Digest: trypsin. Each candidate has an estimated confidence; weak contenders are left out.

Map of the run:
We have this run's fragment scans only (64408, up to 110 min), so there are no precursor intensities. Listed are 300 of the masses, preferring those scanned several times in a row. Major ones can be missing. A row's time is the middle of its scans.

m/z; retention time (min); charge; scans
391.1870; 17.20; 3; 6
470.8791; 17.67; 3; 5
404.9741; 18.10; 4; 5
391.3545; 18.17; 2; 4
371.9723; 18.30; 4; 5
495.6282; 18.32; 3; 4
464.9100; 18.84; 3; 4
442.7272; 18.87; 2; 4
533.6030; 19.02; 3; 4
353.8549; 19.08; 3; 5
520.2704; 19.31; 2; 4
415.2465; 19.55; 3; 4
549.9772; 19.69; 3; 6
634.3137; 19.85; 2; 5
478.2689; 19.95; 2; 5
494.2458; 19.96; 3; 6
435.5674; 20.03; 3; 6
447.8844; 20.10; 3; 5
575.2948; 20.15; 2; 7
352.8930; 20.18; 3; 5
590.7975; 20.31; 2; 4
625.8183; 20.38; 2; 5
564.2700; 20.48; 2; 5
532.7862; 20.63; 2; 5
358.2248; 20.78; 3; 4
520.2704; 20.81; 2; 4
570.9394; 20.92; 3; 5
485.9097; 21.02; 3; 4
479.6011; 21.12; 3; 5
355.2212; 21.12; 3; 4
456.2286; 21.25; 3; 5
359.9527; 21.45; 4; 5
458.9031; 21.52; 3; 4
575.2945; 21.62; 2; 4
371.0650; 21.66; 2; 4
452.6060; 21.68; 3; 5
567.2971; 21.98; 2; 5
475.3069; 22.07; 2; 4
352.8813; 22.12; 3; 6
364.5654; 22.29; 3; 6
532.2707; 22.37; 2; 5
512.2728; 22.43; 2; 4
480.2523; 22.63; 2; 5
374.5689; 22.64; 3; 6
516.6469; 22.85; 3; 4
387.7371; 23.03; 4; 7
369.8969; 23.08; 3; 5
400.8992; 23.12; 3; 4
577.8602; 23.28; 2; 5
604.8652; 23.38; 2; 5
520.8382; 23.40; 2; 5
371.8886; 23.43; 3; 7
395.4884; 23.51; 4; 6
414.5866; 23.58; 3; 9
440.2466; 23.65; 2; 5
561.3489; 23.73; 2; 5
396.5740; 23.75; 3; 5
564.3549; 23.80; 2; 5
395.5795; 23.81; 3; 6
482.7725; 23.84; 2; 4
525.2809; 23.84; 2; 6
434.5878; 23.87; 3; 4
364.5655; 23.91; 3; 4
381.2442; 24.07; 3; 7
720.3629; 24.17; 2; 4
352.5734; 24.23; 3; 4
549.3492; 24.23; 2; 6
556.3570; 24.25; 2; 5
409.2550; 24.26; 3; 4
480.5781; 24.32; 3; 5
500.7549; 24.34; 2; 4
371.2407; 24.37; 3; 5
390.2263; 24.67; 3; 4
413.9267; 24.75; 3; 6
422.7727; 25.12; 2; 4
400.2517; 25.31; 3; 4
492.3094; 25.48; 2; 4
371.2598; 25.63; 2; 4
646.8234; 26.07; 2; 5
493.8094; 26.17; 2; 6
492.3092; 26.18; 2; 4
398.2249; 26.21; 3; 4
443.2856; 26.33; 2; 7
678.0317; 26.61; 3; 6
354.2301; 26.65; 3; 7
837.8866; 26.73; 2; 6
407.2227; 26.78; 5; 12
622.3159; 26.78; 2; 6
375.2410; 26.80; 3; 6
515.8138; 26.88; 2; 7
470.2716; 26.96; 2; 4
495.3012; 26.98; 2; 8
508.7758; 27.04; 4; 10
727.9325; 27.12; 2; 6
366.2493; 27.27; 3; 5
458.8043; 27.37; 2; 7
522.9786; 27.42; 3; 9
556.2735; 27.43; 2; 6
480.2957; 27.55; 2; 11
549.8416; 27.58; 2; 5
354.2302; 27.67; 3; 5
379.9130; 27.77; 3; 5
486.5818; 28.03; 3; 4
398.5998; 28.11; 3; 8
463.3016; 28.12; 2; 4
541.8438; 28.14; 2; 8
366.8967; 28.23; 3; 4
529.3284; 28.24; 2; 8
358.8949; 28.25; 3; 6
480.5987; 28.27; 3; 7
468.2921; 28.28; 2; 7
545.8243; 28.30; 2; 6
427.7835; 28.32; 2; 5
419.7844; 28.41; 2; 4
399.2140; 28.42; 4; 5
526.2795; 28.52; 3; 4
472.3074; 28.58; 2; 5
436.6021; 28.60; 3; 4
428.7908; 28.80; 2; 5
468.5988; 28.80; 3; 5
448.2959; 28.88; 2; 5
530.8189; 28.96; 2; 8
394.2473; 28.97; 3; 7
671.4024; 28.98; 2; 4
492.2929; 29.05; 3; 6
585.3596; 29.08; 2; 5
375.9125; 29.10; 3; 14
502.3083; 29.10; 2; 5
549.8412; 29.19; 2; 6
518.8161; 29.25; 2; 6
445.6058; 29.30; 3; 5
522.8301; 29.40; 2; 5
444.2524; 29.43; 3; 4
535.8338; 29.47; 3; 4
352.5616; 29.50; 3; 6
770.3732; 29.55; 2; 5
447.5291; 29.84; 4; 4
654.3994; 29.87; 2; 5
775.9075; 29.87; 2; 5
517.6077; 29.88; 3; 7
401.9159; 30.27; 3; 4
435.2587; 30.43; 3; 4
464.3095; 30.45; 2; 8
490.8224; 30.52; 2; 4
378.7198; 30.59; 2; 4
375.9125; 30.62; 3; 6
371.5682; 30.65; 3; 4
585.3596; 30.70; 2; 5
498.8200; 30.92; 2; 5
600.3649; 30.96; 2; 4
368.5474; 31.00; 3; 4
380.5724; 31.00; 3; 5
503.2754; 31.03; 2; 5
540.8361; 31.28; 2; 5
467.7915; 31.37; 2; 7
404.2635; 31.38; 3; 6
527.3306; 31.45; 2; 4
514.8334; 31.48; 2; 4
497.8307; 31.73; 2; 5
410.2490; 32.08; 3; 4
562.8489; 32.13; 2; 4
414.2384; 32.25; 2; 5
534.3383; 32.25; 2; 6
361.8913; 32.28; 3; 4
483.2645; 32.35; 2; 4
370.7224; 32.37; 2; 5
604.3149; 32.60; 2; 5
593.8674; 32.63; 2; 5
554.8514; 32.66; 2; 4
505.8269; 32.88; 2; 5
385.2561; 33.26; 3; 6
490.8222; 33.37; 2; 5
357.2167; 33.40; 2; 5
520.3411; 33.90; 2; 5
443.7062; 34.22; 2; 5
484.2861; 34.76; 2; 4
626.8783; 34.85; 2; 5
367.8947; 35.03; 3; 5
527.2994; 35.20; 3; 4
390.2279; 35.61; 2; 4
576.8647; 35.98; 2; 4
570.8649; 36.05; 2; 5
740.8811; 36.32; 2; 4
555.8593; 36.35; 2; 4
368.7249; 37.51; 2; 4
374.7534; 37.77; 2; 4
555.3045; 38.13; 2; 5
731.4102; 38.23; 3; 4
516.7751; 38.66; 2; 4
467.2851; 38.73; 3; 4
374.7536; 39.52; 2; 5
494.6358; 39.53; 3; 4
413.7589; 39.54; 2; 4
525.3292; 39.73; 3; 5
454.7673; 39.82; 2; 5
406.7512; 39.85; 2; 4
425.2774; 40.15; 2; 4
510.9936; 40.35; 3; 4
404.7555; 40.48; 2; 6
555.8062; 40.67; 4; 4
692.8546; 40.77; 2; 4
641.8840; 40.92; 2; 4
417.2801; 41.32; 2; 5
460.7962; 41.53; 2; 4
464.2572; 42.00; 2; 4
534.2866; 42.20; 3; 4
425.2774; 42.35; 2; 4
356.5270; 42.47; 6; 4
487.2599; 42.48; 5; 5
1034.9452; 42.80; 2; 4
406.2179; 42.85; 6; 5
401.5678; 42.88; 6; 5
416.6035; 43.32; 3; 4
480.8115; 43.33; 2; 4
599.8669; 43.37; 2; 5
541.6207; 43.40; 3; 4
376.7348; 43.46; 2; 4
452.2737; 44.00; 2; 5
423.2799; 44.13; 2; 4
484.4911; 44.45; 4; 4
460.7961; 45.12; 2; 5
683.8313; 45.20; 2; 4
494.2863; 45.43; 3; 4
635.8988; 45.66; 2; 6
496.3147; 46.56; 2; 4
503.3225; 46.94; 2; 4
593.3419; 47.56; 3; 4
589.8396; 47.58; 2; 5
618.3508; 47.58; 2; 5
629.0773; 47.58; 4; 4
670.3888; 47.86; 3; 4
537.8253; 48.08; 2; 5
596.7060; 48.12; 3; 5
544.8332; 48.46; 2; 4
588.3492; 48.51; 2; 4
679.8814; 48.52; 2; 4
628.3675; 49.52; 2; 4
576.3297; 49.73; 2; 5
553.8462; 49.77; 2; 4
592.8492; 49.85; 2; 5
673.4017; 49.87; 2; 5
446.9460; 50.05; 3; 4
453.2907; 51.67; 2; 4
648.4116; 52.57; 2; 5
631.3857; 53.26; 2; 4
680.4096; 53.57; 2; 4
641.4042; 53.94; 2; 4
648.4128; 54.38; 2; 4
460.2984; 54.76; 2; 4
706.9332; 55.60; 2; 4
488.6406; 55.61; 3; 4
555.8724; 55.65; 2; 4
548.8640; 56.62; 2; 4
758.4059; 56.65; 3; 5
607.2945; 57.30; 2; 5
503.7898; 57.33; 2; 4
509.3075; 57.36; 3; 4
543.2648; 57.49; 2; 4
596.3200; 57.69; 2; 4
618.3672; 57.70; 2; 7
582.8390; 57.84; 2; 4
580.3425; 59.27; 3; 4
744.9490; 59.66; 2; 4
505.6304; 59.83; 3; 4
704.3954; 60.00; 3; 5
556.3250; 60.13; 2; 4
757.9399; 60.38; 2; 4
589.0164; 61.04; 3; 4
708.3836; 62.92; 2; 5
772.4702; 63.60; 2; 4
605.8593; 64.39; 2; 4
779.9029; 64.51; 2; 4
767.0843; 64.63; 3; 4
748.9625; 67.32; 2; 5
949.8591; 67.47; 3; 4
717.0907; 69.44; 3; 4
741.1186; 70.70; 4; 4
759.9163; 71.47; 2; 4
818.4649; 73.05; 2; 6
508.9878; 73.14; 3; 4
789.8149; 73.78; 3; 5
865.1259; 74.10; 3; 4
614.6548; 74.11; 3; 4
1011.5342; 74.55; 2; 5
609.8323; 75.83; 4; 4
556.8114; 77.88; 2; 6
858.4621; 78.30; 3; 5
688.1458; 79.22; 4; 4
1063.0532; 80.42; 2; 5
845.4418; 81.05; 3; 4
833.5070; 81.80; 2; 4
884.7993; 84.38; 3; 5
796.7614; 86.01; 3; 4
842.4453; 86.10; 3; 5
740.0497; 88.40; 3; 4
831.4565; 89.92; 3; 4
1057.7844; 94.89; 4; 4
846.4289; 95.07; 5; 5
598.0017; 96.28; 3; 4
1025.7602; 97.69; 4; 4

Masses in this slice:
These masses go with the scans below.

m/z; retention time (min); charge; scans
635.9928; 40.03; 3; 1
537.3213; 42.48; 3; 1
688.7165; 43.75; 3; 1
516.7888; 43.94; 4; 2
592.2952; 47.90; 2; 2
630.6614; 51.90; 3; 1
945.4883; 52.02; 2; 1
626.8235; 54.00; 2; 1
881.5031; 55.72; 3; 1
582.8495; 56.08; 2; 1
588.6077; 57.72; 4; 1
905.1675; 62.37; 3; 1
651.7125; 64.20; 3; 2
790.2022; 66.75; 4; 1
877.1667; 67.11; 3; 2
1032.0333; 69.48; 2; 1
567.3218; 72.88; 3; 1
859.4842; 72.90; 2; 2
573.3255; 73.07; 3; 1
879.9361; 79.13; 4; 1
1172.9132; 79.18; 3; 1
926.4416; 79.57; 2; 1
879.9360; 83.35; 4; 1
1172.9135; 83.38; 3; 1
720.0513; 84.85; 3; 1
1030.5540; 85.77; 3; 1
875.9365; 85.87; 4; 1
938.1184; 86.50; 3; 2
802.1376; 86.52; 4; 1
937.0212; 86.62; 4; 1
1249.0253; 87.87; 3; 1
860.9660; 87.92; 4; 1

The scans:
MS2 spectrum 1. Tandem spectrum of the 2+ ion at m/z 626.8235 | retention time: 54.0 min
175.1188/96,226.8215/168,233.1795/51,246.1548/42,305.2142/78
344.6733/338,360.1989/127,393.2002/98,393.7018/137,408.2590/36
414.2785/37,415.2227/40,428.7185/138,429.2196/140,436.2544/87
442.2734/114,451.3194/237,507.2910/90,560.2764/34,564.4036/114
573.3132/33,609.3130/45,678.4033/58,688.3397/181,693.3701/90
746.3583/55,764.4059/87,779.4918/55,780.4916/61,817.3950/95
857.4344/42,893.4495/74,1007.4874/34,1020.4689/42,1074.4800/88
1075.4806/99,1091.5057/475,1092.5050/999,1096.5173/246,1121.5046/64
Possible sequences: {"(tmtpro)-MAWAENAR": "confident"}
Fragment matches:
360.1989: y3
175.1188: y1
817.3950: y7
507.2910: b2
693.3701: b3
436.2544: b1
764.4059: b4
305.2142: whole tag
893.4495: b5
746.3583: y6
246.1548: y2
408.2590: a1
560.2764: y5
1007.4874: b6

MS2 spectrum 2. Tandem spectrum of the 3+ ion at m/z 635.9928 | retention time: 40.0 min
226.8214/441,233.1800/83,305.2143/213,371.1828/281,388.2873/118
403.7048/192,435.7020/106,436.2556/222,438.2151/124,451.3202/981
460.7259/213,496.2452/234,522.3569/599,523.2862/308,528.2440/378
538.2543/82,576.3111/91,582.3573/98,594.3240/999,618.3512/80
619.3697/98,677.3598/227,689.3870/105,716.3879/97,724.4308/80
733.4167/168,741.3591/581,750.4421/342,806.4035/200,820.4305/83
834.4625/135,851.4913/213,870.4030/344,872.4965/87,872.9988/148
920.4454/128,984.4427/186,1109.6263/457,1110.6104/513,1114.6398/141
Possible sequences: {"(tmtpro)-MSAM(ox)ENATNNAK(tmtpro)": "confident"}
Fragment matches:
594.3240: b3
451.3202: y1
522.3569: y2
741.3591: b4
870.4030: b5
750.4421: y4
523.2862: b2
677.3598: b4-CH4SO
436.2556: b1
305.2143: whole tag
851.4913: y5
806.4035: b5-CH4SO
984.4427: b6
733.4167: y4-NH3
834.4625: y5-NH3
920.4454: b6-CH4SO
619.3697: y3-NH3
576.3111: b3-H2O
Probably co-isolated: (tmtpro)-NGAAAMK(tmtpro), charge 2, m/z 635.87; its peaks: y2 582.3573, b4 618.3512, b5 689.3870, y4 724.4308, b6 820.4305

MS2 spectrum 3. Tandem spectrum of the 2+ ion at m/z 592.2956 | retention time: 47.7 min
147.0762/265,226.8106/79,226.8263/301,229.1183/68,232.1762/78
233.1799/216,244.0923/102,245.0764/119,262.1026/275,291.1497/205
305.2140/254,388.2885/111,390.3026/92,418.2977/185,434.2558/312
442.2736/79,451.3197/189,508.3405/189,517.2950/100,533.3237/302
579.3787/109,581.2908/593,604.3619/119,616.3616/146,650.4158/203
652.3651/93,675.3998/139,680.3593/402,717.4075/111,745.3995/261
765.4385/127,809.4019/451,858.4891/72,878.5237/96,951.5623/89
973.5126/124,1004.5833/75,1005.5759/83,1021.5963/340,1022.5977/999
Possible sequences: {"(tmtpro)-EM(ox)VELDQ": "confident"}
Fragment matches:
581.2908: b2
809.4019: b4
680.3593: b3
434.2558: b1
262.1026: y2
147.0762: y1
745.3995: b4-CH4SO
305.2140: whole tag
616.3616: b3-CH4SO
973.5126: b6-CH4SO
245.0764: y2-NH3
244.0923: y2-H2O
517.2950: b2-CH4SO
652.3651: a3
858.4891: b5-CH4SO

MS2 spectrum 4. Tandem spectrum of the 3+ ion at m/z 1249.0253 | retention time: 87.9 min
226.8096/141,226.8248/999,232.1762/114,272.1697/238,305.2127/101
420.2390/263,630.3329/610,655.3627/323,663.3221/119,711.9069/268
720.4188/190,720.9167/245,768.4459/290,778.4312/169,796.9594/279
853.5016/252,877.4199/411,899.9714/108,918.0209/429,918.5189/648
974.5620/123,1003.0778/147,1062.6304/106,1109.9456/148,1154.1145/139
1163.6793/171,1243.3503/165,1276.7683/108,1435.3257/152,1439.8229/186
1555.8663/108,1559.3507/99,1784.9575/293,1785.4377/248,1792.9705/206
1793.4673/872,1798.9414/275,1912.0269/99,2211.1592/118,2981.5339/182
Possible sequences: {"(tmtpro)-DNEVDK(tmtpro)ILGLEIGADDYITK(tmtpro)PFNPR": "confident"}
Fragment matches:
918.5189: b11²⁺ M+1
630.3329: y5
918.0209: b11²⁺
877.4199: b5
655.3627: b6²⁺
768.4459: b8²⁺
796.9594: b9²⁺
711.9069: b7²⁺
420.2390: b1
853.5016: b10²⁺
720.9167: y9²⁺ M+1
272.1697: y2
720.4188: y9²⁺
1439.8229: y9
1163.6793: y7
1243.3503: precursor-NH3³⁺
1003.0778: b13²⁺
974.5620: b12²⁺
663.3221: b3
1276.7683: y8
1062.6304: y6
305.2127: whole tag

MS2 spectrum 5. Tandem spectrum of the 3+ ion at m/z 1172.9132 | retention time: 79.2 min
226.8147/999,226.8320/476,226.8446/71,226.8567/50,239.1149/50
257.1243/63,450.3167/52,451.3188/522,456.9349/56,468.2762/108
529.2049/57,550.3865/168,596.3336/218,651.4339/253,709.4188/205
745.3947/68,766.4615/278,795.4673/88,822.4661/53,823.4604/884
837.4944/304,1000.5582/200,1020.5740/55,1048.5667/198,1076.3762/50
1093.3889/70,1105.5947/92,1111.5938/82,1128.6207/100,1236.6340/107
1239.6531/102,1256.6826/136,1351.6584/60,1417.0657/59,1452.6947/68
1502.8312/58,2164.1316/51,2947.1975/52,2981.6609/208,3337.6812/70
Possible sequences: {"(tmtpro)-YQLNPQGMDTSNM(ox)DVFVQQYADTVK(tmtpro)": "confident"}
Fragment matches:
823.4604: b4
451.3188: y1
837.4944: y5
766.4615: y4
651.4339: y3
596.3336: b2
709.4188: b3
1000.5582: y6
1048.5667: b6
550.3865: y2
1256.6826: y8
468.2762: b1
1236.6340: b8
1239.6531: y8-NH3
1128.6207: y7
1105.5947: b7
795.4673: a4
1111.5938: y7-NH3
1452.6947: b10
257.1243: QQ internal
1351.6584: b9
529.2049: PQGMD internal
1020.5740: a6

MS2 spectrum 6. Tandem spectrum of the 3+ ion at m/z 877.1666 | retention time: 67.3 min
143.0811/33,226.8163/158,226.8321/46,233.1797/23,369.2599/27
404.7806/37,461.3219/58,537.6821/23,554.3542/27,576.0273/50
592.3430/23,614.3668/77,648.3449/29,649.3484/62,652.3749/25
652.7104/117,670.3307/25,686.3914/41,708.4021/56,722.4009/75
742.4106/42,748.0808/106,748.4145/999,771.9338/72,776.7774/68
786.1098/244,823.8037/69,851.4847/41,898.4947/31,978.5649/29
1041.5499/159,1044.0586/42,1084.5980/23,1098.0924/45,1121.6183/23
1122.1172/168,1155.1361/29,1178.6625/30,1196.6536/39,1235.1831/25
Possible sequences: not identified

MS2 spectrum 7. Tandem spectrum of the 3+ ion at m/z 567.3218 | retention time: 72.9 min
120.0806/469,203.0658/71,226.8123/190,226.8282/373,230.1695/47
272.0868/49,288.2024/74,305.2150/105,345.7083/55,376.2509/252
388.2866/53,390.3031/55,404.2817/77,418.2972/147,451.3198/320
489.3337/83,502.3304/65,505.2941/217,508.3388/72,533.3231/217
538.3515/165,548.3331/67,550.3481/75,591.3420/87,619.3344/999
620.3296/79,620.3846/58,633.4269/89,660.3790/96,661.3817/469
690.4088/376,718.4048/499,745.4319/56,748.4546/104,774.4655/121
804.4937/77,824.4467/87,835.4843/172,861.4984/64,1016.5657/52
Possible sequences: {"(tmtpro)-AENVFSD(-h2o)LSK(tmtpro)": "tentative", "(tmtpro)-AENVFSDLS(-h2o)K(tmtpro)": "doubtful", "(tmtpro)-AENVFS(-h2o)DLSK(tmtpro)": "doubtful"}
The doubt is over which residue is modified.
Fragment matches (first sequence):
619.3344: b3
718.4048: b4
120.0806: imm F
690.4088: a4
451.3198: y1
376.2509: b1
505.2941: b2
835.4843: y5
538.3515: y2
305.2150: whole tag
748.4546: y4
633.4269: y3-H2O
591.3420: a3

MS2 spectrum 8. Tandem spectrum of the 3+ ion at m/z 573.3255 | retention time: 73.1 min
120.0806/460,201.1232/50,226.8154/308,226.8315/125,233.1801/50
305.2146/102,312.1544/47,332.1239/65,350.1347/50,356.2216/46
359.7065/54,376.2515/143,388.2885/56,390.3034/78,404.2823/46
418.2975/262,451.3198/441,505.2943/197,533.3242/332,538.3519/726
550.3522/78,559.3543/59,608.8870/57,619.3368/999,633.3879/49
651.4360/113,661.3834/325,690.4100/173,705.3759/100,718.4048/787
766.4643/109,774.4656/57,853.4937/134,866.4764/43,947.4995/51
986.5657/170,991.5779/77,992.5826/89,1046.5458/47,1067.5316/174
Possible sequences: {"(tmtpro)-AENVFSDLSK(tmtpro)": "confident"}
Fragment matches:
619.3368: b3
718.4048: b4
538.3519: y2
120.0806: imm F
451.3198: y1
505.2943: b2
1067.5316: b7
690.4100: a4
376.2515: b1
853.4937: y5
651.4360: y3
766.4643: y4
305.2146: whole tag
332.1239: FSD-H2O internal
201.1232: LS internal
350.1347: FSD internal

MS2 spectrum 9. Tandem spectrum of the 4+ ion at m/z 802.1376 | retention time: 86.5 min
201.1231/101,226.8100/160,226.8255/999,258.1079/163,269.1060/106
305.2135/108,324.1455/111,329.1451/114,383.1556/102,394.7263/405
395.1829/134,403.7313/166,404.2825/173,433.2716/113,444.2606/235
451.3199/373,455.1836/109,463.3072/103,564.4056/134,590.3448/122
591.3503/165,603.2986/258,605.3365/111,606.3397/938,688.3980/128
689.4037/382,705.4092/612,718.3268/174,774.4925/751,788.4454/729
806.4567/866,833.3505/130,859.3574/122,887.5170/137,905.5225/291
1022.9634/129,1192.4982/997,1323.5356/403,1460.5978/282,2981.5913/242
Possible sequences: {"(tmtpro)-VSDVTVQEAAAIAWHMPFDDDQYHR": "confident"}
Fragment matches:
1192.4982: y9
606.3397: b3
806.4567: b5
788.4454: b5-H2O
705.4092: b4
1323.5356: y10
905.5225: b6
1460.5978: y11
603.2986: y4
718.3268: y5
404.2825: b1
258.1079: QE internal
887.5170: b6-H2O
395.1829: AWH internal
833.3505: y6
859.3574: y13²⁺
329.1451: QEA internal
324.1455: WH internal
455.1836: WHM internal
305.2135: whole tag
269.1060: HM internal
201.1231: VT internal

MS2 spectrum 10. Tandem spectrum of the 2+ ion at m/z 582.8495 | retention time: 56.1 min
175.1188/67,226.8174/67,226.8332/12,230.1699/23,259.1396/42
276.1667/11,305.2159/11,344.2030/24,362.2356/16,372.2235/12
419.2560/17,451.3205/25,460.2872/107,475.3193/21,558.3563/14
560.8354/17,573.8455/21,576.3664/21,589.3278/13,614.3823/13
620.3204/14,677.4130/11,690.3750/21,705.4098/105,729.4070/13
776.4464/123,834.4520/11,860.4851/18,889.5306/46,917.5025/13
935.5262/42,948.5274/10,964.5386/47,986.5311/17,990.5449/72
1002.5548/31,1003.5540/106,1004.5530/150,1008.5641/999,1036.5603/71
Possible sequences: {"(tmtpro)-GLTEALTR": "confident"}
Fragment matches:
776.4464: b5
460.2872: y4
705.4098: b4
175.1188: y1
889.5306: b6
259.1396: y2-NH3
576.3664: b3
475.3193: b2
573.8455: precursor-H2O²⁺
690.3750: y6
362.2356: b1
558.3563: b3-H2O
589.3278: y5
372.2235: y3-NH3
305.2159: whole tag
677.4130: a4
276.1667: y2

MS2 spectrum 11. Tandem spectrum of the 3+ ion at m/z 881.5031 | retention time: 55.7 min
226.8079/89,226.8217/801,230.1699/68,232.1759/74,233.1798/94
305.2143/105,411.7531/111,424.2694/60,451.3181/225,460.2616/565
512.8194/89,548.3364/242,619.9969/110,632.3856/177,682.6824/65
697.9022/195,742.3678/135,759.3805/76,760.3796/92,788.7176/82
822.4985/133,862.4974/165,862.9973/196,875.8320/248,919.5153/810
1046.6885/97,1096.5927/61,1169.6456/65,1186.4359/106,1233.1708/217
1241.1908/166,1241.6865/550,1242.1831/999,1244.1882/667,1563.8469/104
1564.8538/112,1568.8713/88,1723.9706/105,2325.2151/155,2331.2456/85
Possible sequences: {"(tmtpro)-TLREN(deam)GTYNEIYK(tmtpro)K(tmtpro)": "doubtful"}
Fragment matches:
919.5153: b5
460.2616: b5²⁺
875.8320: precursor-NH3³⁺
451.3181: y1
862.9973: y9²⁺ M+1
862.4974: y9²⁺
742.3678: b10²⁺
305.2143: whole tag
1723.9706: y9
1046.6885: y3
1096.5927: b13²⁺

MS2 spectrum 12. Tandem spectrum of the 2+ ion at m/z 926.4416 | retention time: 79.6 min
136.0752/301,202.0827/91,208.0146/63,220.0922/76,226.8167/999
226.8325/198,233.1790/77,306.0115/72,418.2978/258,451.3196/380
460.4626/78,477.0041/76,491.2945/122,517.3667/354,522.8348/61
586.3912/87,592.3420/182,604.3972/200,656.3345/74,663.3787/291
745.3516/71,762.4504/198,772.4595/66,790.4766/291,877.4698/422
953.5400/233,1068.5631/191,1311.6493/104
Possible sequences: {"(tmtpro)-LVSWYDNETGYSN": "confident"}
Fragment matches:
517.3667: b2
136.0752: imm Y
790.4766: b4
418.2978: b1
953.5400: b5
604.3972: b3
1068.5631: b6
1311.6493: b8
202.0827: y2-H2O
586.3912: b3-H2O
220.0922: y2
772.4595: b4-H2O

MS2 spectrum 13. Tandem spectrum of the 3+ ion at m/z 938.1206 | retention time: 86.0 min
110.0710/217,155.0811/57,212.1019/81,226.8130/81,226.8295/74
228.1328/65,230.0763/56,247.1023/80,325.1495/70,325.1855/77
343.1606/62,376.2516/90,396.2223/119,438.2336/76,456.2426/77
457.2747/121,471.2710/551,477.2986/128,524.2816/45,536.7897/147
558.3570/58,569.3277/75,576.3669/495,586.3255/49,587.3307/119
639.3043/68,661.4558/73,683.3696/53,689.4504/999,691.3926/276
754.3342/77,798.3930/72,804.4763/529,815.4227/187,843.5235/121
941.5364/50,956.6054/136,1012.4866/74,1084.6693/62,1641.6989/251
Possible sequences: {"(tmtpro)-SVAELHMVPGMNDDFYDLMAPR": "fairly confident"}
Fragment matches:
471.2710: b6²⁺
804.4763: b5
691.3926: b4
1641.6989: y14
110.0710: imm H
536.7897: b7²⁺
587.3307: y5
1012.4866: y8
941.5364: b6
586.3255: b8²⁺
Probably co-isolated: (tmtpro)-ATVLPGLQQDDETPNLPGTSLLNN, charge 3, m/z 937.83; its peaks: y2 247.1023, b2 477.2986, b3 576.3669, b4 689.4504, y8 815.4227, b6 843.5235, b7 956.6054, b8 1084.6693

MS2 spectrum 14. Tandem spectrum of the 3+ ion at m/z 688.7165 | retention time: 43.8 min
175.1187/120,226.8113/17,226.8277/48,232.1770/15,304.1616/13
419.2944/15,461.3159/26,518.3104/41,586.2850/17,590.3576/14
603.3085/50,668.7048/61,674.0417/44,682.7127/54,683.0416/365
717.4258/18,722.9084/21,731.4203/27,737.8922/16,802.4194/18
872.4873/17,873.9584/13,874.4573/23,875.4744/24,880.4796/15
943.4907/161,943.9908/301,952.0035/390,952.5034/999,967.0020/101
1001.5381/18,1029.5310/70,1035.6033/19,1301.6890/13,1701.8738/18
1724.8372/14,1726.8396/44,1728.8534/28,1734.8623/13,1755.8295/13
Possible sequences: {"(tmtpro)-REFYEK(tmtpro)PTTER": "confident"}
Fragment matches:
683.0416: precursor-NH3³⁺
175.1187: y1
1029.5310: b5
682.7127: precursor-H2O³⁺
603.3085: y5
518.3104: y6²⁺
731.4203: b6²⁺
461.3159: b1
722.9084: b6-NH3²⁺
1035.6033: y6
1001.5381: a5
802.4194: y10²⁺
586.2850: y5-NH3
872.4873: b9-NH3²⁺
737.8922: y9²⁺
590.3576: b2
304.1616: y2

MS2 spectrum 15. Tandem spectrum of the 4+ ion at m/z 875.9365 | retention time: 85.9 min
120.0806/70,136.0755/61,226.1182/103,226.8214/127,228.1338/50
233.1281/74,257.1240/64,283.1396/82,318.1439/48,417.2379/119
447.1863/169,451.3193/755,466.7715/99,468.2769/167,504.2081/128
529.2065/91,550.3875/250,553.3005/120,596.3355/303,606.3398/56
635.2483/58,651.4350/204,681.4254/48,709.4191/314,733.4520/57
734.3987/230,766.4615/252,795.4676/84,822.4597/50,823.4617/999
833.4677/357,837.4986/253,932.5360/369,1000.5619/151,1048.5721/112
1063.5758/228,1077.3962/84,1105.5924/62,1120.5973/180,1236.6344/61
Compared with scan 5, the neutral mass is about 16.00 Da lighter. The peaks in common include that scan's b7, b8, y1, y2, y3, y4, y5 and y6.
Possible sequences: {"(tmtpro)-YQLNPQGMDTSNMDVFVQQYADTVK(tmtpro)": "confident"}
Fragment matches:
823.4617: b4
451.3193: y1
709.4191: b3
596.3355: b2
837.4986: y5
766.4615: y4
550.3875: y2
651.4350: y3
468.2769: b1
1000.5619: y6
1048.5721: b6
226.1182: PQ internal
529.2065: PQGMD internal
795.4676: a4
283.1396: PQG internal
120.0806: imm F
257.1240: QQ internal
1105.5924: b7
136.0755: imm Y
1236.6344: b8
228.1338: LN internal
681.4254: a3

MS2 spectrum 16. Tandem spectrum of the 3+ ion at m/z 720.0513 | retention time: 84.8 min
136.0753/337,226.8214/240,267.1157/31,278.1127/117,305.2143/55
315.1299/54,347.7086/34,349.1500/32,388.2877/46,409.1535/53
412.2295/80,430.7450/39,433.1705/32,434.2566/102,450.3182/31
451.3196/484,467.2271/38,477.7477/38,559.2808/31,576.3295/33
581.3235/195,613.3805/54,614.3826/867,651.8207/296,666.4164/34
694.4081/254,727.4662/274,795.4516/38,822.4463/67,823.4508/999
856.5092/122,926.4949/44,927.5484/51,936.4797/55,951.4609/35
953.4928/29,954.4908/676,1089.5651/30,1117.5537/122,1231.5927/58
Possible sequences: {"(tmtpro)-EFLEMYNAEIYK(tmtpro)": "confident"}
Fragment matches:
823.4508: b4
614.3826: y2
954.4908: b5
451.3196: y1
136.0753: imm Y
727.4662: y3
694.4081: b3
581.3235: b2
856.5092: y4
1117.5537: b6
278.1127: YN internal
434.2566: b1
1231.5927: b7
936.4797: b5-H2O
305.2143: whole tag
315.1299: NAE internal
409.1535: MYN internal
927.5484: y5
926.4949: a5
795.4516: a4
666.4164: a3
349.1500: YNA internal
1089.5651: a6

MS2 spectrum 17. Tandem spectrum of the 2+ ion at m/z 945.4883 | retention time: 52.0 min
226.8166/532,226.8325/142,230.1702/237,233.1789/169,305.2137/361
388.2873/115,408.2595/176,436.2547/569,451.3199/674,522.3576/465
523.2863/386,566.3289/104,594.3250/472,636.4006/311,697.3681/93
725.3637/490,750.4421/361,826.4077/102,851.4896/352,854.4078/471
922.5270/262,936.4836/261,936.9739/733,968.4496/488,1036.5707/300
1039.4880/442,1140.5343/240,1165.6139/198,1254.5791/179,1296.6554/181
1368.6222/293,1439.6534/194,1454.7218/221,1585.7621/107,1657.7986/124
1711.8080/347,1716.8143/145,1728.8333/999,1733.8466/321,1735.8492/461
Against scan 2, this peptide measures about 15.99 Da lighter. Recurring here: scan 2's b1, b2, b3, y1, y2, y4 and y5. Moved by the same mass: scan 2's b4 to 725.3637, b5 to 854.4078, b6 to 968.4496.
Possible sequences: {"(tmtpro)-MSAMENATNNAK(tmtpro)": "confident"}
Fragment matches:
936.9739: precursor-NH3²⁺
451.3199: y1
436.2547: b1
725.3637: b4
968.4496: b6
594.3250: b3
854.4078: b5
522.3576: y2
1039.4880: b7
523.2863: b2
305.2137: whole tag
750.4421: y4
851.4896: y5
636.4006: y3
1036.5707: y7
1368.6222: b10
922.5270: y6
936.4836: precursor-H2O²⁺
1140.5343: b8
1454.7218: y11
1165.6139: y8
1439.6534: b11
1296.6554: y9
1254.5791: b9
408.2595: a1
566.3289: a3
826.4077: a5
697.3681: a4

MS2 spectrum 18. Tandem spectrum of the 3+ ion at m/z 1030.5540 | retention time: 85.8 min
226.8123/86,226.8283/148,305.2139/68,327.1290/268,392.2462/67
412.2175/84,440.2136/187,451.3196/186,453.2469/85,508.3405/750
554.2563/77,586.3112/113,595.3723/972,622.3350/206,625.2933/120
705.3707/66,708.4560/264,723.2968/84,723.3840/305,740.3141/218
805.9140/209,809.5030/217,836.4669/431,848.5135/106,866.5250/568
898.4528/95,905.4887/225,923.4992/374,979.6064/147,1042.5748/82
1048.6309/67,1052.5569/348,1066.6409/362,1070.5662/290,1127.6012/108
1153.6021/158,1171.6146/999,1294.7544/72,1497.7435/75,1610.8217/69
Possible sequences: {"(tmtpro)-STETLSFTPDNINADISLGTLSGK(tmtpro)": "confident"}
Fragment matches:
1171.6146: b8
595.3723: y3
508.3405: y2
866.5250: y6
836.4669: b5
923.4992: b6
1066.6409: y8
1052.5569: b7-H2O
723.3840: b4
1070.5662: b7
327.1290: PDN internal
708.4560: y4
905.4887: b6-H2O
809.5030: y5
622.3350: b3
440.2136: PDNI internal
451.3196: y1
1153.6021: b8-H2O
979.6064: y7
625.2933: PDNINA internal
1127.6012: y19²⁺
848.5135: y6-H2O
1042.5748: a7
554.2563: PDNIN internal
1497.7435: b11
1294.7544: y10
1610.8217: b12
305.2139: whole tag
392.2462: b1
1048.6309: y8-H2O
705.3707: b4-H2O

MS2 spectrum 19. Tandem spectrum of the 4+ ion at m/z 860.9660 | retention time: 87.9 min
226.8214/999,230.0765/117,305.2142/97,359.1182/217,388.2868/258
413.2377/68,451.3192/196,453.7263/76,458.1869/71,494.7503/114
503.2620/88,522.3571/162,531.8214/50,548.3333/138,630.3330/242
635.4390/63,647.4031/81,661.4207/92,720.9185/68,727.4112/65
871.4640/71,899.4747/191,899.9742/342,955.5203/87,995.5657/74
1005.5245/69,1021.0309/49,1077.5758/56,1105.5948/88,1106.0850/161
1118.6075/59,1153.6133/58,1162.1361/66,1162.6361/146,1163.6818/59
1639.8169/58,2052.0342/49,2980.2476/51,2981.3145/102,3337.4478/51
Relative to scan 4, the neutral mass is about 304.22 Da lighter. The peaks in common include scan 4's y5 and y7. Shifted by that mass, divided by the ion's charge: scan 4's b6²⁺ to 503.2620.
Possible sequences: {"DNEVDK(tmtpro)ILGLEIGADDYITK(tmtpro)PFNPR": "fairly confident"}
Fragment matches:
899.9742: y13²⁺ M+1
630.3330: y5
359.1182: b3
899.4747: y13²⁺
1162.6361: y18²⁺ M+1
230.0765: b2
494.7503: b6-NH3²⁺
305.2142: whole tag
661.4207: DK(tmtpro)I internal
1105.5948: y17²⁺
503.2620: b6²⁺
647.4031: VDK(tmtpro) internal
458.1869: b4
1005.5245: b6
413.2377: LGLE internal
1162.1361: y18²⁺
1163.6818: y7
1118.6075: b7
1153.6133: y18-NH3²⁺
531.8214: y6²⁺

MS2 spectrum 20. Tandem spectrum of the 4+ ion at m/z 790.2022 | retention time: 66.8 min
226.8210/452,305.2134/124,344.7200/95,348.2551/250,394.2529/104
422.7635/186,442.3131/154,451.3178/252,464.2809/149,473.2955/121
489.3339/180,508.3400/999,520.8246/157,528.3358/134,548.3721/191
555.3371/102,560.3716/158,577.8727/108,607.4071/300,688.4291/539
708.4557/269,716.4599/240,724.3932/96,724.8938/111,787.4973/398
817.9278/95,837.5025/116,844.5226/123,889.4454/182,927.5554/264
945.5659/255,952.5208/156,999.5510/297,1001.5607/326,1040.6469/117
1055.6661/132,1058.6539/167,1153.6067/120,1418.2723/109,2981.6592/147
Possible sequences: {"(tmtpro)-EK(tmtpro)YTGMEADGSLLVGDK(tmtpro)K(tmtpro)": "fairly confident"}
Fragment matches:
451.3178: y1
889.4454: b11²⁺
442.3131: y2²⁺
528.3358: y4²⁺
1055.6661: y4
305.2134: whole tag
724.8938: b7²⁺ M+1
577.8727: y5²⁺
724.3932: b7²⁺
Probably co-isolated: (tmtpro)-AIAQVGTISANSDETVGK(tmtpro), charge 3, m/z 790.44; its peaks: b2 489.3339, y2 508.3400, b3 560.3716, y3 607.4071, b4 688.4291, y4 708.4557, b5 787.4973, y5 837.5025, b6 844.5226, b7 945.5659, y6 952.5208, b8 1058.6539

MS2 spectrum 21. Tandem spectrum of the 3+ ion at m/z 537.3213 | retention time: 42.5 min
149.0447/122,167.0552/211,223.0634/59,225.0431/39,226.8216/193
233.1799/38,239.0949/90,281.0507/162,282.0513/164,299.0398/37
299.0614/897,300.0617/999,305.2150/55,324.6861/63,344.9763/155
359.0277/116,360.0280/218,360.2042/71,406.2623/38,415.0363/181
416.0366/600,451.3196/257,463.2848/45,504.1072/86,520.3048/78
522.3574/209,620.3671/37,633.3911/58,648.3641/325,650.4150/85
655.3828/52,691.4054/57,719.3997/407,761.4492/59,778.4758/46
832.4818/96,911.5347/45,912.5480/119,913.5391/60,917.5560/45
Possible sequences: {"(tmtpro)-TGGQALQQAK(tmtpro)": "confident"}
Fragment matches:
719.3997: b5
648.3641: b4
451.3196: y1
522.3574: y2
832.4818: b6
650.4150: y3
520.3048: b3
761.4492: y4-NH3
633.3911: y3-NH3
691.4054: a5
305.2150: whole tag
778.4758: y4
463.2848: b2
406.2623: b1
620.3671: a4

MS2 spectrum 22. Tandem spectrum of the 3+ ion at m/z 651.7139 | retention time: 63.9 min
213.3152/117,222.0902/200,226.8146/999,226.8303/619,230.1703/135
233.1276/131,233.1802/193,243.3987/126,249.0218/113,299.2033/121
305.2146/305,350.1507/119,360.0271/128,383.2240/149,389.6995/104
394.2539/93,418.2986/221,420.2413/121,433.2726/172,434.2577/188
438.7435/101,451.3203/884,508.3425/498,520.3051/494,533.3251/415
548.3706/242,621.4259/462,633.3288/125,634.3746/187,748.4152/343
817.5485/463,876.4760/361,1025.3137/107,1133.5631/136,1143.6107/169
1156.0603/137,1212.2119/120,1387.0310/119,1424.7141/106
Possible sequences: {"(tmtpro)-QVTDQPYPVIGK(tmtpro)": "confident"}
Fragment matches:
451.3203: y1
508.3425: y2
817.5485: y5
621.4259: y3
876.4760: b5
748.4152: b4
305.2146: whole tag
433.2726: b1

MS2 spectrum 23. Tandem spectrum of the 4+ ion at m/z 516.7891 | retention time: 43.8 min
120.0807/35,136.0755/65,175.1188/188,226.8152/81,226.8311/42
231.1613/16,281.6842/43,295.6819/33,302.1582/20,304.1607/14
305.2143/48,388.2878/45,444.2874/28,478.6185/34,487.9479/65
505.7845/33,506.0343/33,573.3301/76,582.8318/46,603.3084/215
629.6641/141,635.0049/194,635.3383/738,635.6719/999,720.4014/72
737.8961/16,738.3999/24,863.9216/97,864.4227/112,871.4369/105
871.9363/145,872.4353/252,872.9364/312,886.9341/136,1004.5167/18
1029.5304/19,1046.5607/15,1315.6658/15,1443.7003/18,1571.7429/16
The same neutral mass as scan 14, at another charge and at about the same time. The peaks in common include scan 14's b5, y1, y2, y5 and y9²⁺.
Possible sequences: {"(tmtpro)-REFYEK(tmtpro)PTTER": "confident"}
Fragment matches:
603.3084: y5
175.1188: y1
573.3301: b2-NH3
720.4014: b3-NH3
487.9479: b6³⁺
136.0755: imm Y
305.2143: whole tag
582.8318: y7²⁺
120.0807: imm F
295.6819: b2²⁺
738.3999: y9²⁺ M+1
302.1582: y5²⁺
1029.5304: b5
231.1613: b1²⁺
737.8961: y9²⁺
304.1607: y2

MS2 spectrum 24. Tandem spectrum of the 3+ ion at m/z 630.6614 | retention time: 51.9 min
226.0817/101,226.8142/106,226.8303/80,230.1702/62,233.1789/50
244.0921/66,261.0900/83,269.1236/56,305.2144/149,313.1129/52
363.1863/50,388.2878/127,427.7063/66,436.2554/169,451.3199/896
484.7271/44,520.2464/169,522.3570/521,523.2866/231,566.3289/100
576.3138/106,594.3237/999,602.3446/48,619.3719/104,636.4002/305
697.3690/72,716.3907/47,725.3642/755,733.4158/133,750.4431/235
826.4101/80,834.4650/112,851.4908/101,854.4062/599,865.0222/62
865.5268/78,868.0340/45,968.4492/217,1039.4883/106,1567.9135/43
Same neutral mass as scan 17, in a different charge state and at about the same time. Recurring here: that scan's b5, b6, b7, y1, y2, y3, y4 and y5.
Possible sequences: {"(tmtpro)-MSAMENATNNAK(tmtpro)": "confident"}
Fragment matches:
594.3237: b3
451.3199: y1
725.3642: b4
854.4062: b5
522.3570: y2
636.4002: y3
750.4431: y4
523.2866: b2
968.4492: b6
436.2554: b1
305.2144: whole tag
733.4158: y4-NH3
834.4650: y5-NH3
576.3138: b3-H2O
1039.4883: b7
619.3719: y3-NH3
851.4908: y5
226.0817: EN-H2O internal
566.3289: a3
261.0900: ME internal
826.4101: a5
697.3690: a4
244.0921: EN internal

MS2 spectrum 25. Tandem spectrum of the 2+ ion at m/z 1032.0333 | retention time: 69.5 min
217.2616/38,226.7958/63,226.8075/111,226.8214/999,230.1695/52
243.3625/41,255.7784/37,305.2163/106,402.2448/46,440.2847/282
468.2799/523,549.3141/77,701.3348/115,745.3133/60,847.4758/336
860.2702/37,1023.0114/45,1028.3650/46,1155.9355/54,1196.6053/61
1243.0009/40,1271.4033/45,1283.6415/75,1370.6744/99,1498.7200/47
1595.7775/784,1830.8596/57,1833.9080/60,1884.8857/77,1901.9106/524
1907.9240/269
Possible sequences: {"(tmtpro)-YPQSSYADNALFVAGR": "confident"}
Fragment matches:
1595.7775: y15
468.2799: b1
847.4758: y8
440.2847: a1
305.2163: whole tag
1370.6744: y13
549.3141: y5
1283.6415: y12
1196.6053: y11
1498.7200: y14
402.2448: y4
1023.0114: precursor-H2O²⁺

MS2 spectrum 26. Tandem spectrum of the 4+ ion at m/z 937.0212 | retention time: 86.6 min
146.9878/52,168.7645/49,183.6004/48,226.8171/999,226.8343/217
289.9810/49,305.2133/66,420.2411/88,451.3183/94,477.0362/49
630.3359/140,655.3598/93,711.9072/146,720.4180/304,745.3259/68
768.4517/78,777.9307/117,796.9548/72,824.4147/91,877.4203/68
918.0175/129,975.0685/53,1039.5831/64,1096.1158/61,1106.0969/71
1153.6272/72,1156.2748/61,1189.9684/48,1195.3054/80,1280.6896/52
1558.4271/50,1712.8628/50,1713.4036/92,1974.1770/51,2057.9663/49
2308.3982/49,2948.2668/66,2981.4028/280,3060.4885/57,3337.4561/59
Same neutral mass as scan 4, in a different charge state. The peaks in common include scan 4's b5, b6²⁺, b7²⁺, b8²⁺, b9²⁺, b11²⁺, y5 and y9²⁺.
Possible sequences: {"(tmtpro)-DNEVDK(tmtpro)ILGLEIGADDYITK(tmtpro)PFNPR": "fairly confident"}
Fragment matches:
720.4180: y9²⁺
711.9072: b7²⁺
630.3359: y5
918.0175: b11²⁺
777.9307: y10²⁺
655.3598: b6²⁺
420.2411: b1
768.4517: b8²⁺
1153.6272: b16²⁺
796.9548: b9²⁺
877.4203: b5
305.2133: whole tag
1096.1158: b15²⁺

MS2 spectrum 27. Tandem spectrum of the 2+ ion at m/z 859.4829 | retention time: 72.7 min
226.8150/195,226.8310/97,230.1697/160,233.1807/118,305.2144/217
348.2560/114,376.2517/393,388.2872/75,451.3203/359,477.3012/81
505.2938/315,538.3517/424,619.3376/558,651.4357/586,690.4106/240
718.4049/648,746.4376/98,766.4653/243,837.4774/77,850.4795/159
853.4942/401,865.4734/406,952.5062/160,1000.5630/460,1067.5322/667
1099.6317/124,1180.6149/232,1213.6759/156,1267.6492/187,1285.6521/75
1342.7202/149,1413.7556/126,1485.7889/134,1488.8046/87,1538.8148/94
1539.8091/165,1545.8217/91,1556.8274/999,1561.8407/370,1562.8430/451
The same neutral mass as scan 8, in a different charge state and at about the same time. Shared peaks include that scan's b3, b4, b7, y1, y2, y3, y4 and y5.
Possible sequences: {"(tmtpro)-AENVFSDLSK(tmtpro)": "confident"}
Fragment matches:
1067.5322: b7
718.4049: b4
651.4357: y3
619.3376: b3
1000.5630: y6
538.3517: y2
865.4734: b5
853.4942: y5
376.2517: b1
451.3203: y1
505.2938: b2
766.4653: y4
690.4106: a4
1180.6149: b8
305.2144: whole tag
1267.6492: b9
952.5062: b6
850.4795: precursor-H2O²⁺
1213.6759: y8
1342.7202: y9
1099.6317: y7
348.2560: a1
477.3012: a2
837.4774: a5

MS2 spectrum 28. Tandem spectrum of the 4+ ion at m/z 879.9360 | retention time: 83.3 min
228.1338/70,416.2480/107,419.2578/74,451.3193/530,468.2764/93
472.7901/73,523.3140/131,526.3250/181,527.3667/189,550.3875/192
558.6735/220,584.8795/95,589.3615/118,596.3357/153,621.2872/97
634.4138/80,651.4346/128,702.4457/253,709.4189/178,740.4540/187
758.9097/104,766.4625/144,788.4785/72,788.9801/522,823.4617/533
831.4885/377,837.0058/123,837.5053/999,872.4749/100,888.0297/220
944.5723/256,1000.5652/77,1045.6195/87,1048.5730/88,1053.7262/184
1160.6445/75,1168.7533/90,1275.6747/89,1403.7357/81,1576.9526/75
Same neutral mass as scan 5, in a different charge state, but 4 min later. A modification may sit on another residue here, which would move the fragments between the two sites. Shared peaks include that scan's b4, b6, y1, y2, y3, y4, y5 and y6.
Possible sequences: {"(tmtpro)-YQLNPQGM(ox)DTSNMDVFVQQYADTVK(tmtpro)": "tentative", "(tmtpro)-YQLNPQGMDTSNM(ox)DVFVQQYADTVK(tmtpro)": "tentative"}
The doubt is over which residue is modified.
Fragment matches (first sequence):
837.5053: y5
823.4617: b4
451.3193: y1
550.3875: y2
709.4189: b3
596.3357: b2
766.4625: y4
651.4346: y3
468.2764: b1
1048.5730: b6
634.4138: y3-NH3
1000.5652: y6
419.2578: y5²⁺
228.1338: LN internal

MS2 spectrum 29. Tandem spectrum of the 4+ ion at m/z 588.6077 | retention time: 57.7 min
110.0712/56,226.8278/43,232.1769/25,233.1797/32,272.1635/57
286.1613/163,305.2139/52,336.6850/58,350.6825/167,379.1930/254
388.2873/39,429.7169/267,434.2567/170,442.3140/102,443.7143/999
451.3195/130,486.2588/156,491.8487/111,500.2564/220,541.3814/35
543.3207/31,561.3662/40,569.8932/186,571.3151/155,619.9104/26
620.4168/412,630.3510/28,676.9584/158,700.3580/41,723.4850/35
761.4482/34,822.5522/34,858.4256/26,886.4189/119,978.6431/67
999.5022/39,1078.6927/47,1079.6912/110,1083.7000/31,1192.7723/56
Possible sequences: {"(tmtpro)-EHEGEIITGVVK(tmtpro)K(tmtpro)": "confident"}
Fragment matches:
443.7143: b5²⁺
620.4168: y6²⁺
379.1930: b4²⁺
500.2564: b6²⁺
569.8932: y5²⁺
434.2567: b1
350.6825: b3²⁺
286.1613: b2²⁺
676.9584: y7²⁺
571.3151: b2
451.3195: y1
886.4189: b5
491.8487: y3²⁺
442.3140: y2²⁺
110.0712: imm H
305.2139: whole tag
700.3580: b3
999.5022: b6
541.3814: y4²⁺
543.3207: a2
858.4256: a5

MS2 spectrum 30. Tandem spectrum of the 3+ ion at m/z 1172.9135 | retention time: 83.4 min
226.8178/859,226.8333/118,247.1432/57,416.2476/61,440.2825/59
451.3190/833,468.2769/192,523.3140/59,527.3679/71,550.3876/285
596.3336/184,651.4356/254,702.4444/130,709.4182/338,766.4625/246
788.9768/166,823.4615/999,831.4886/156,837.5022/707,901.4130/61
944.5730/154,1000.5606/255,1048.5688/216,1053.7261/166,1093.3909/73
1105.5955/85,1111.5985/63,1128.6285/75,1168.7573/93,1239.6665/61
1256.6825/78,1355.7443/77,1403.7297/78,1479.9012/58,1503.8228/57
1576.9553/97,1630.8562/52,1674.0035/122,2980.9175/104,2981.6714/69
The same precursor as scan 5, but 4 min later. A modification may sit on another residue here, which would move the fragments between the two sites. Recurring here: scan 5's y1, y2, y3, y4, y5, y6, y7 and y8.
Possible sequences: {"(tmtpro)-YQLNPQGM(ox)DTSNMDVFVQQYADTVK(tmtpro)": "tentative", "(tmtpro)-YQLNPQGMDTSNM(ox)DVFVQQYADTVK(tmtpro)": "tentative"}
The doubt is over which residue is modified.
Fragment matches (first sequence):
823.4615: b4
451.3190: y1
837.5022: y5
709.4182: b3
550.3876: y2
1000.5606: y6
651.4356: y3
766.4625: y4
1048.5688: b6
468.2769: b1
596.3336: b2
1105.5955: b7
1256.6825: y8
1355.7443: y9
1128.6285: y7
1111.5985: y7-NH3
440.2825: a1
247.1432: VF internal

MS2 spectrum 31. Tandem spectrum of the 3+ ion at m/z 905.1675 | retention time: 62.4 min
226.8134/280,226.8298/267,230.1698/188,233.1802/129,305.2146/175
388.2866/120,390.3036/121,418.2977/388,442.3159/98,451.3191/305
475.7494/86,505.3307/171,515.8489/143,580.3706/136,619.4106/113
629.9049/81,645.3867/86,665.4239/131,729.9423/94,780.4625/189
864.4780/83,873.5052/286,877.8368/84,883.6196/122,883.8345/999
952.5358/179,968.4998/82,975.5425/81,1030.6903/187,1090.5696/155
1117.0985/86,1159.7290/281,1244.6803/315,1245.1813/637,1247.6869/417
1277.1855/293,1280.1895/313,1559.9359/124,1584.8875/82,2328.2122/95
Possible sequences: {"(tmtpro)-LSGM(ox)TGTADTEAVEFK(tmtpro)K(tmtpro)": "confident"}
Fragment matches:
883.8345: precursor-CH4SO³⁺
418.2977: b1
451.3191: y1
873.5052: y10²⁺
1159.7290: y4
780.4625: y8²⁺
1030.6903: y3
952.5358: y12²⁺
305.2146: whole tag
505.3307: b2
1090.5696: b9-CH4SO
515.8489: y3²⁺
580.3706: y4²⁺
665.4239: y6²⁺
1559.9359: y8
883.6196: y2
390.3036: a1
442.3159: y2²⁺
729.9423: y7²⁺
645.3867: b4-CH4SO
968.4998: b7
975.5425: b8-CH4SO
629.9049: y5²⁺

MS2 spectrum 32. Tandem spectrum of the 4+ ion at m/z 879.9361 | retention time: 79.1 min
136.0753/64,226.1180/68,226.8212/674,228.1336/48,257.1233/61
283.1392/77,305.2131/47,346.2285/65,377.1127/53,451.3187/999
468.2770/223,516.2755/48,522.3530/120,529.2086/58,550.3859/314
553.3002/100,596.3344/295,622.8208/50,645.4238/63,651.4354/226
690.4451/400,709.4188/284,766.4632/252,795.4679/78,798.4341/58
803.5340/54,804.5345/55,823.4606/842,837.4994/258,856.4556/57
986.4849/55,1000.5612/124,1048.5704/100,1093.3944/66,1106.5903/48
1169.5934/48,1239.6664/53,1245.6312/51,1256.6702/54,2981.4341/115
The same neutral mass as scan 5, at another charge and at about the same time. A modification may sit on another residue here, which would move the fragments between the two sites. Shared peaks include scan 5's b6, y1, y2, y3, y4, y5, y6 and y8.
Possible sequences: {"(tmtpro)-YQLNPQGM(ox)DTSNMDVFVQQYADTVK(tmtpro)": "tentative", "(tmtpro)-YQLNPQGMDTSNM(ox)DVFVQQYADTVK(tmtpro)": "tentative"}
The doubt is over which residue is modified.
Fragment matches (first sequence):
451.3187: y1
823.4606: b4
550.3859: y2
596.3344: b2
709.4188: b3
837.4994: y5
766.4632: y4
651.4354: y3
468.2770: b1
1000.5612: y6
1048.5704: b6
795.4679: a4
283.1392: PQG internal
226.1180: PQ internal
136.0753: imm Y
257.1233: QQ internal
1256.6702: y8
228.1336: LN internal
305.2131: whole tag
Probably co-isolated: (tmtpro)-YSTAAGMSIGIDDM(ox)VIPAAK(tmtpro), charge 3, m/z 879.14; its peaks: y2 522.3530, y4 690.4451, b5 798.4341, y5 803.5340, b7 986.4849

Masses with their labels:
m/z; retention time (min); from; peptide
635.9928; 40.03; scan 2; (tmtpro)-MSAM(ox)ENATNNAK(tmtpro)
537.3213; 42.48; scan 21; (tmtpro)-TGGQALQQAK(tmtpro)
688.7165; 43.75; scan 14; (tmtpro)-REFYEK(tmtpro)PTTER
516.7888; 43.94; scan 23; (tmtpro)-REFYEK(tmtpro)PTTER
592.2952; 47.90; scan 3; (tmtpro)-EM(ox)VELDQ
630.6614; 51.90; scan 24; (tmtpro)-MSAMENATNNAK(tmtpro)
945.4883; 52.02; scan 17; (tmtpro)-MSAMENATNNAK(tmtpro)
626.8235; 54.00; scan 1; (tmtpro)-MAWAENAR
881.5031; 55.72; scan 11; (tmtpro)-TLREN(deam)GTYNEIYK(tmtpro)K(tmtpro) (only a guess)
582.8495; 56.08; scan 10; (tmtpro)-GLTEALTR
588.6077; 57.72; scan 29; (tmtpro)-EHEGEIITGVVK(tmtpro)K(tmtpro)
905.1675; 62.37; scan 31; (tmtpro)-LSGM(ox)TGTADTEAVEFK(tmtpro)K(tmtpro)
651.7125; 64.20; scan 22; (tmtpro)-QVTDQPYPVIGK(tmtpro)
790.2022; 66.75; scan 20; (tmtpro)-EK(tmtpro)YTGMEADGSLLVGDK(tmtpro)K(tmtpro)
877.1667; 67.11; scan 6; unknown
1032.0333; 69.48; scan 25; (tmtpro)-YPQSSYADNALFVAGR
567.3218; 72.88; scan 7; (tmtpro)-AENVFSD(-h2o)LSK(tmtpro) (uncertain)
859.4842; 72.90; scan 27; (tmtpro)-AENVFSDLSK(tmtpro)
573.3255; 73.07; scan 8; (tmtpro)-AENVFSDLSK(tmtpro)
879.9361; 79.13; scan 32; (tmtpro)-YQLNPQGM(ox)DTSNMDVFVQQYADTVK(tmtpro) (site uncertain)
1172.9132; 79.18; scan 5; (tmtpro)-YQLNPQGMDTSNM(ox)DVFVQQYADTVK(tmtpro)
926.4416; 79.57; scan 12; (tmtpro)-LVSWYDNETGYSN
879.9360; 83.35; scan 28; (tmtpro)-YQLNPQGM(ox)DTSNMDVFVQQYADTVK(tmtpro) (site uncertain)
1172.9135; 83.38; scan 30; (tmtpro)-YQLNPQGM(ox)DTSNMDVFVQQYADTVK(tmtpro) (site uncertain)
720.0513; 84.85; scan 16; (tmtpro)-EFLEMYNAEIYK(tmtpro)
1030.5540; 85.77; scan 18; (tmtpro)-STETLSFTPDNINADISLGTLSGK(tmtpro)
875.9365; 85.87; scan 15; (tmtpro)-YQLNPQGMDTSNMDVFVQQYADTVK(tmtpro)
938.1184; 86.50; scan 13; (tmtpro)-SVAELHMVPGMNDDFYDLMAPR
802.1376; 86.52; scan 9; (tmtpro)-VSDVTVQEAAAIAWHMPFDDDQYHR
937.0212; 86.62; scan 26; (tmtpro)-DNEVDK(tmtpro)ILGLEIGADDYITK(tmtpro)PFNPR
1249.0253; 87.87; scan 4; (tmtpro)-DNEVDK(tmtpro)ILGLEIGADDYITK(tmtpro)PFNPR
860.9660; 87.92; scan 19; DNEVDK(tmtpro)ILGLEIGADDYITK(tmtpro)PFNPR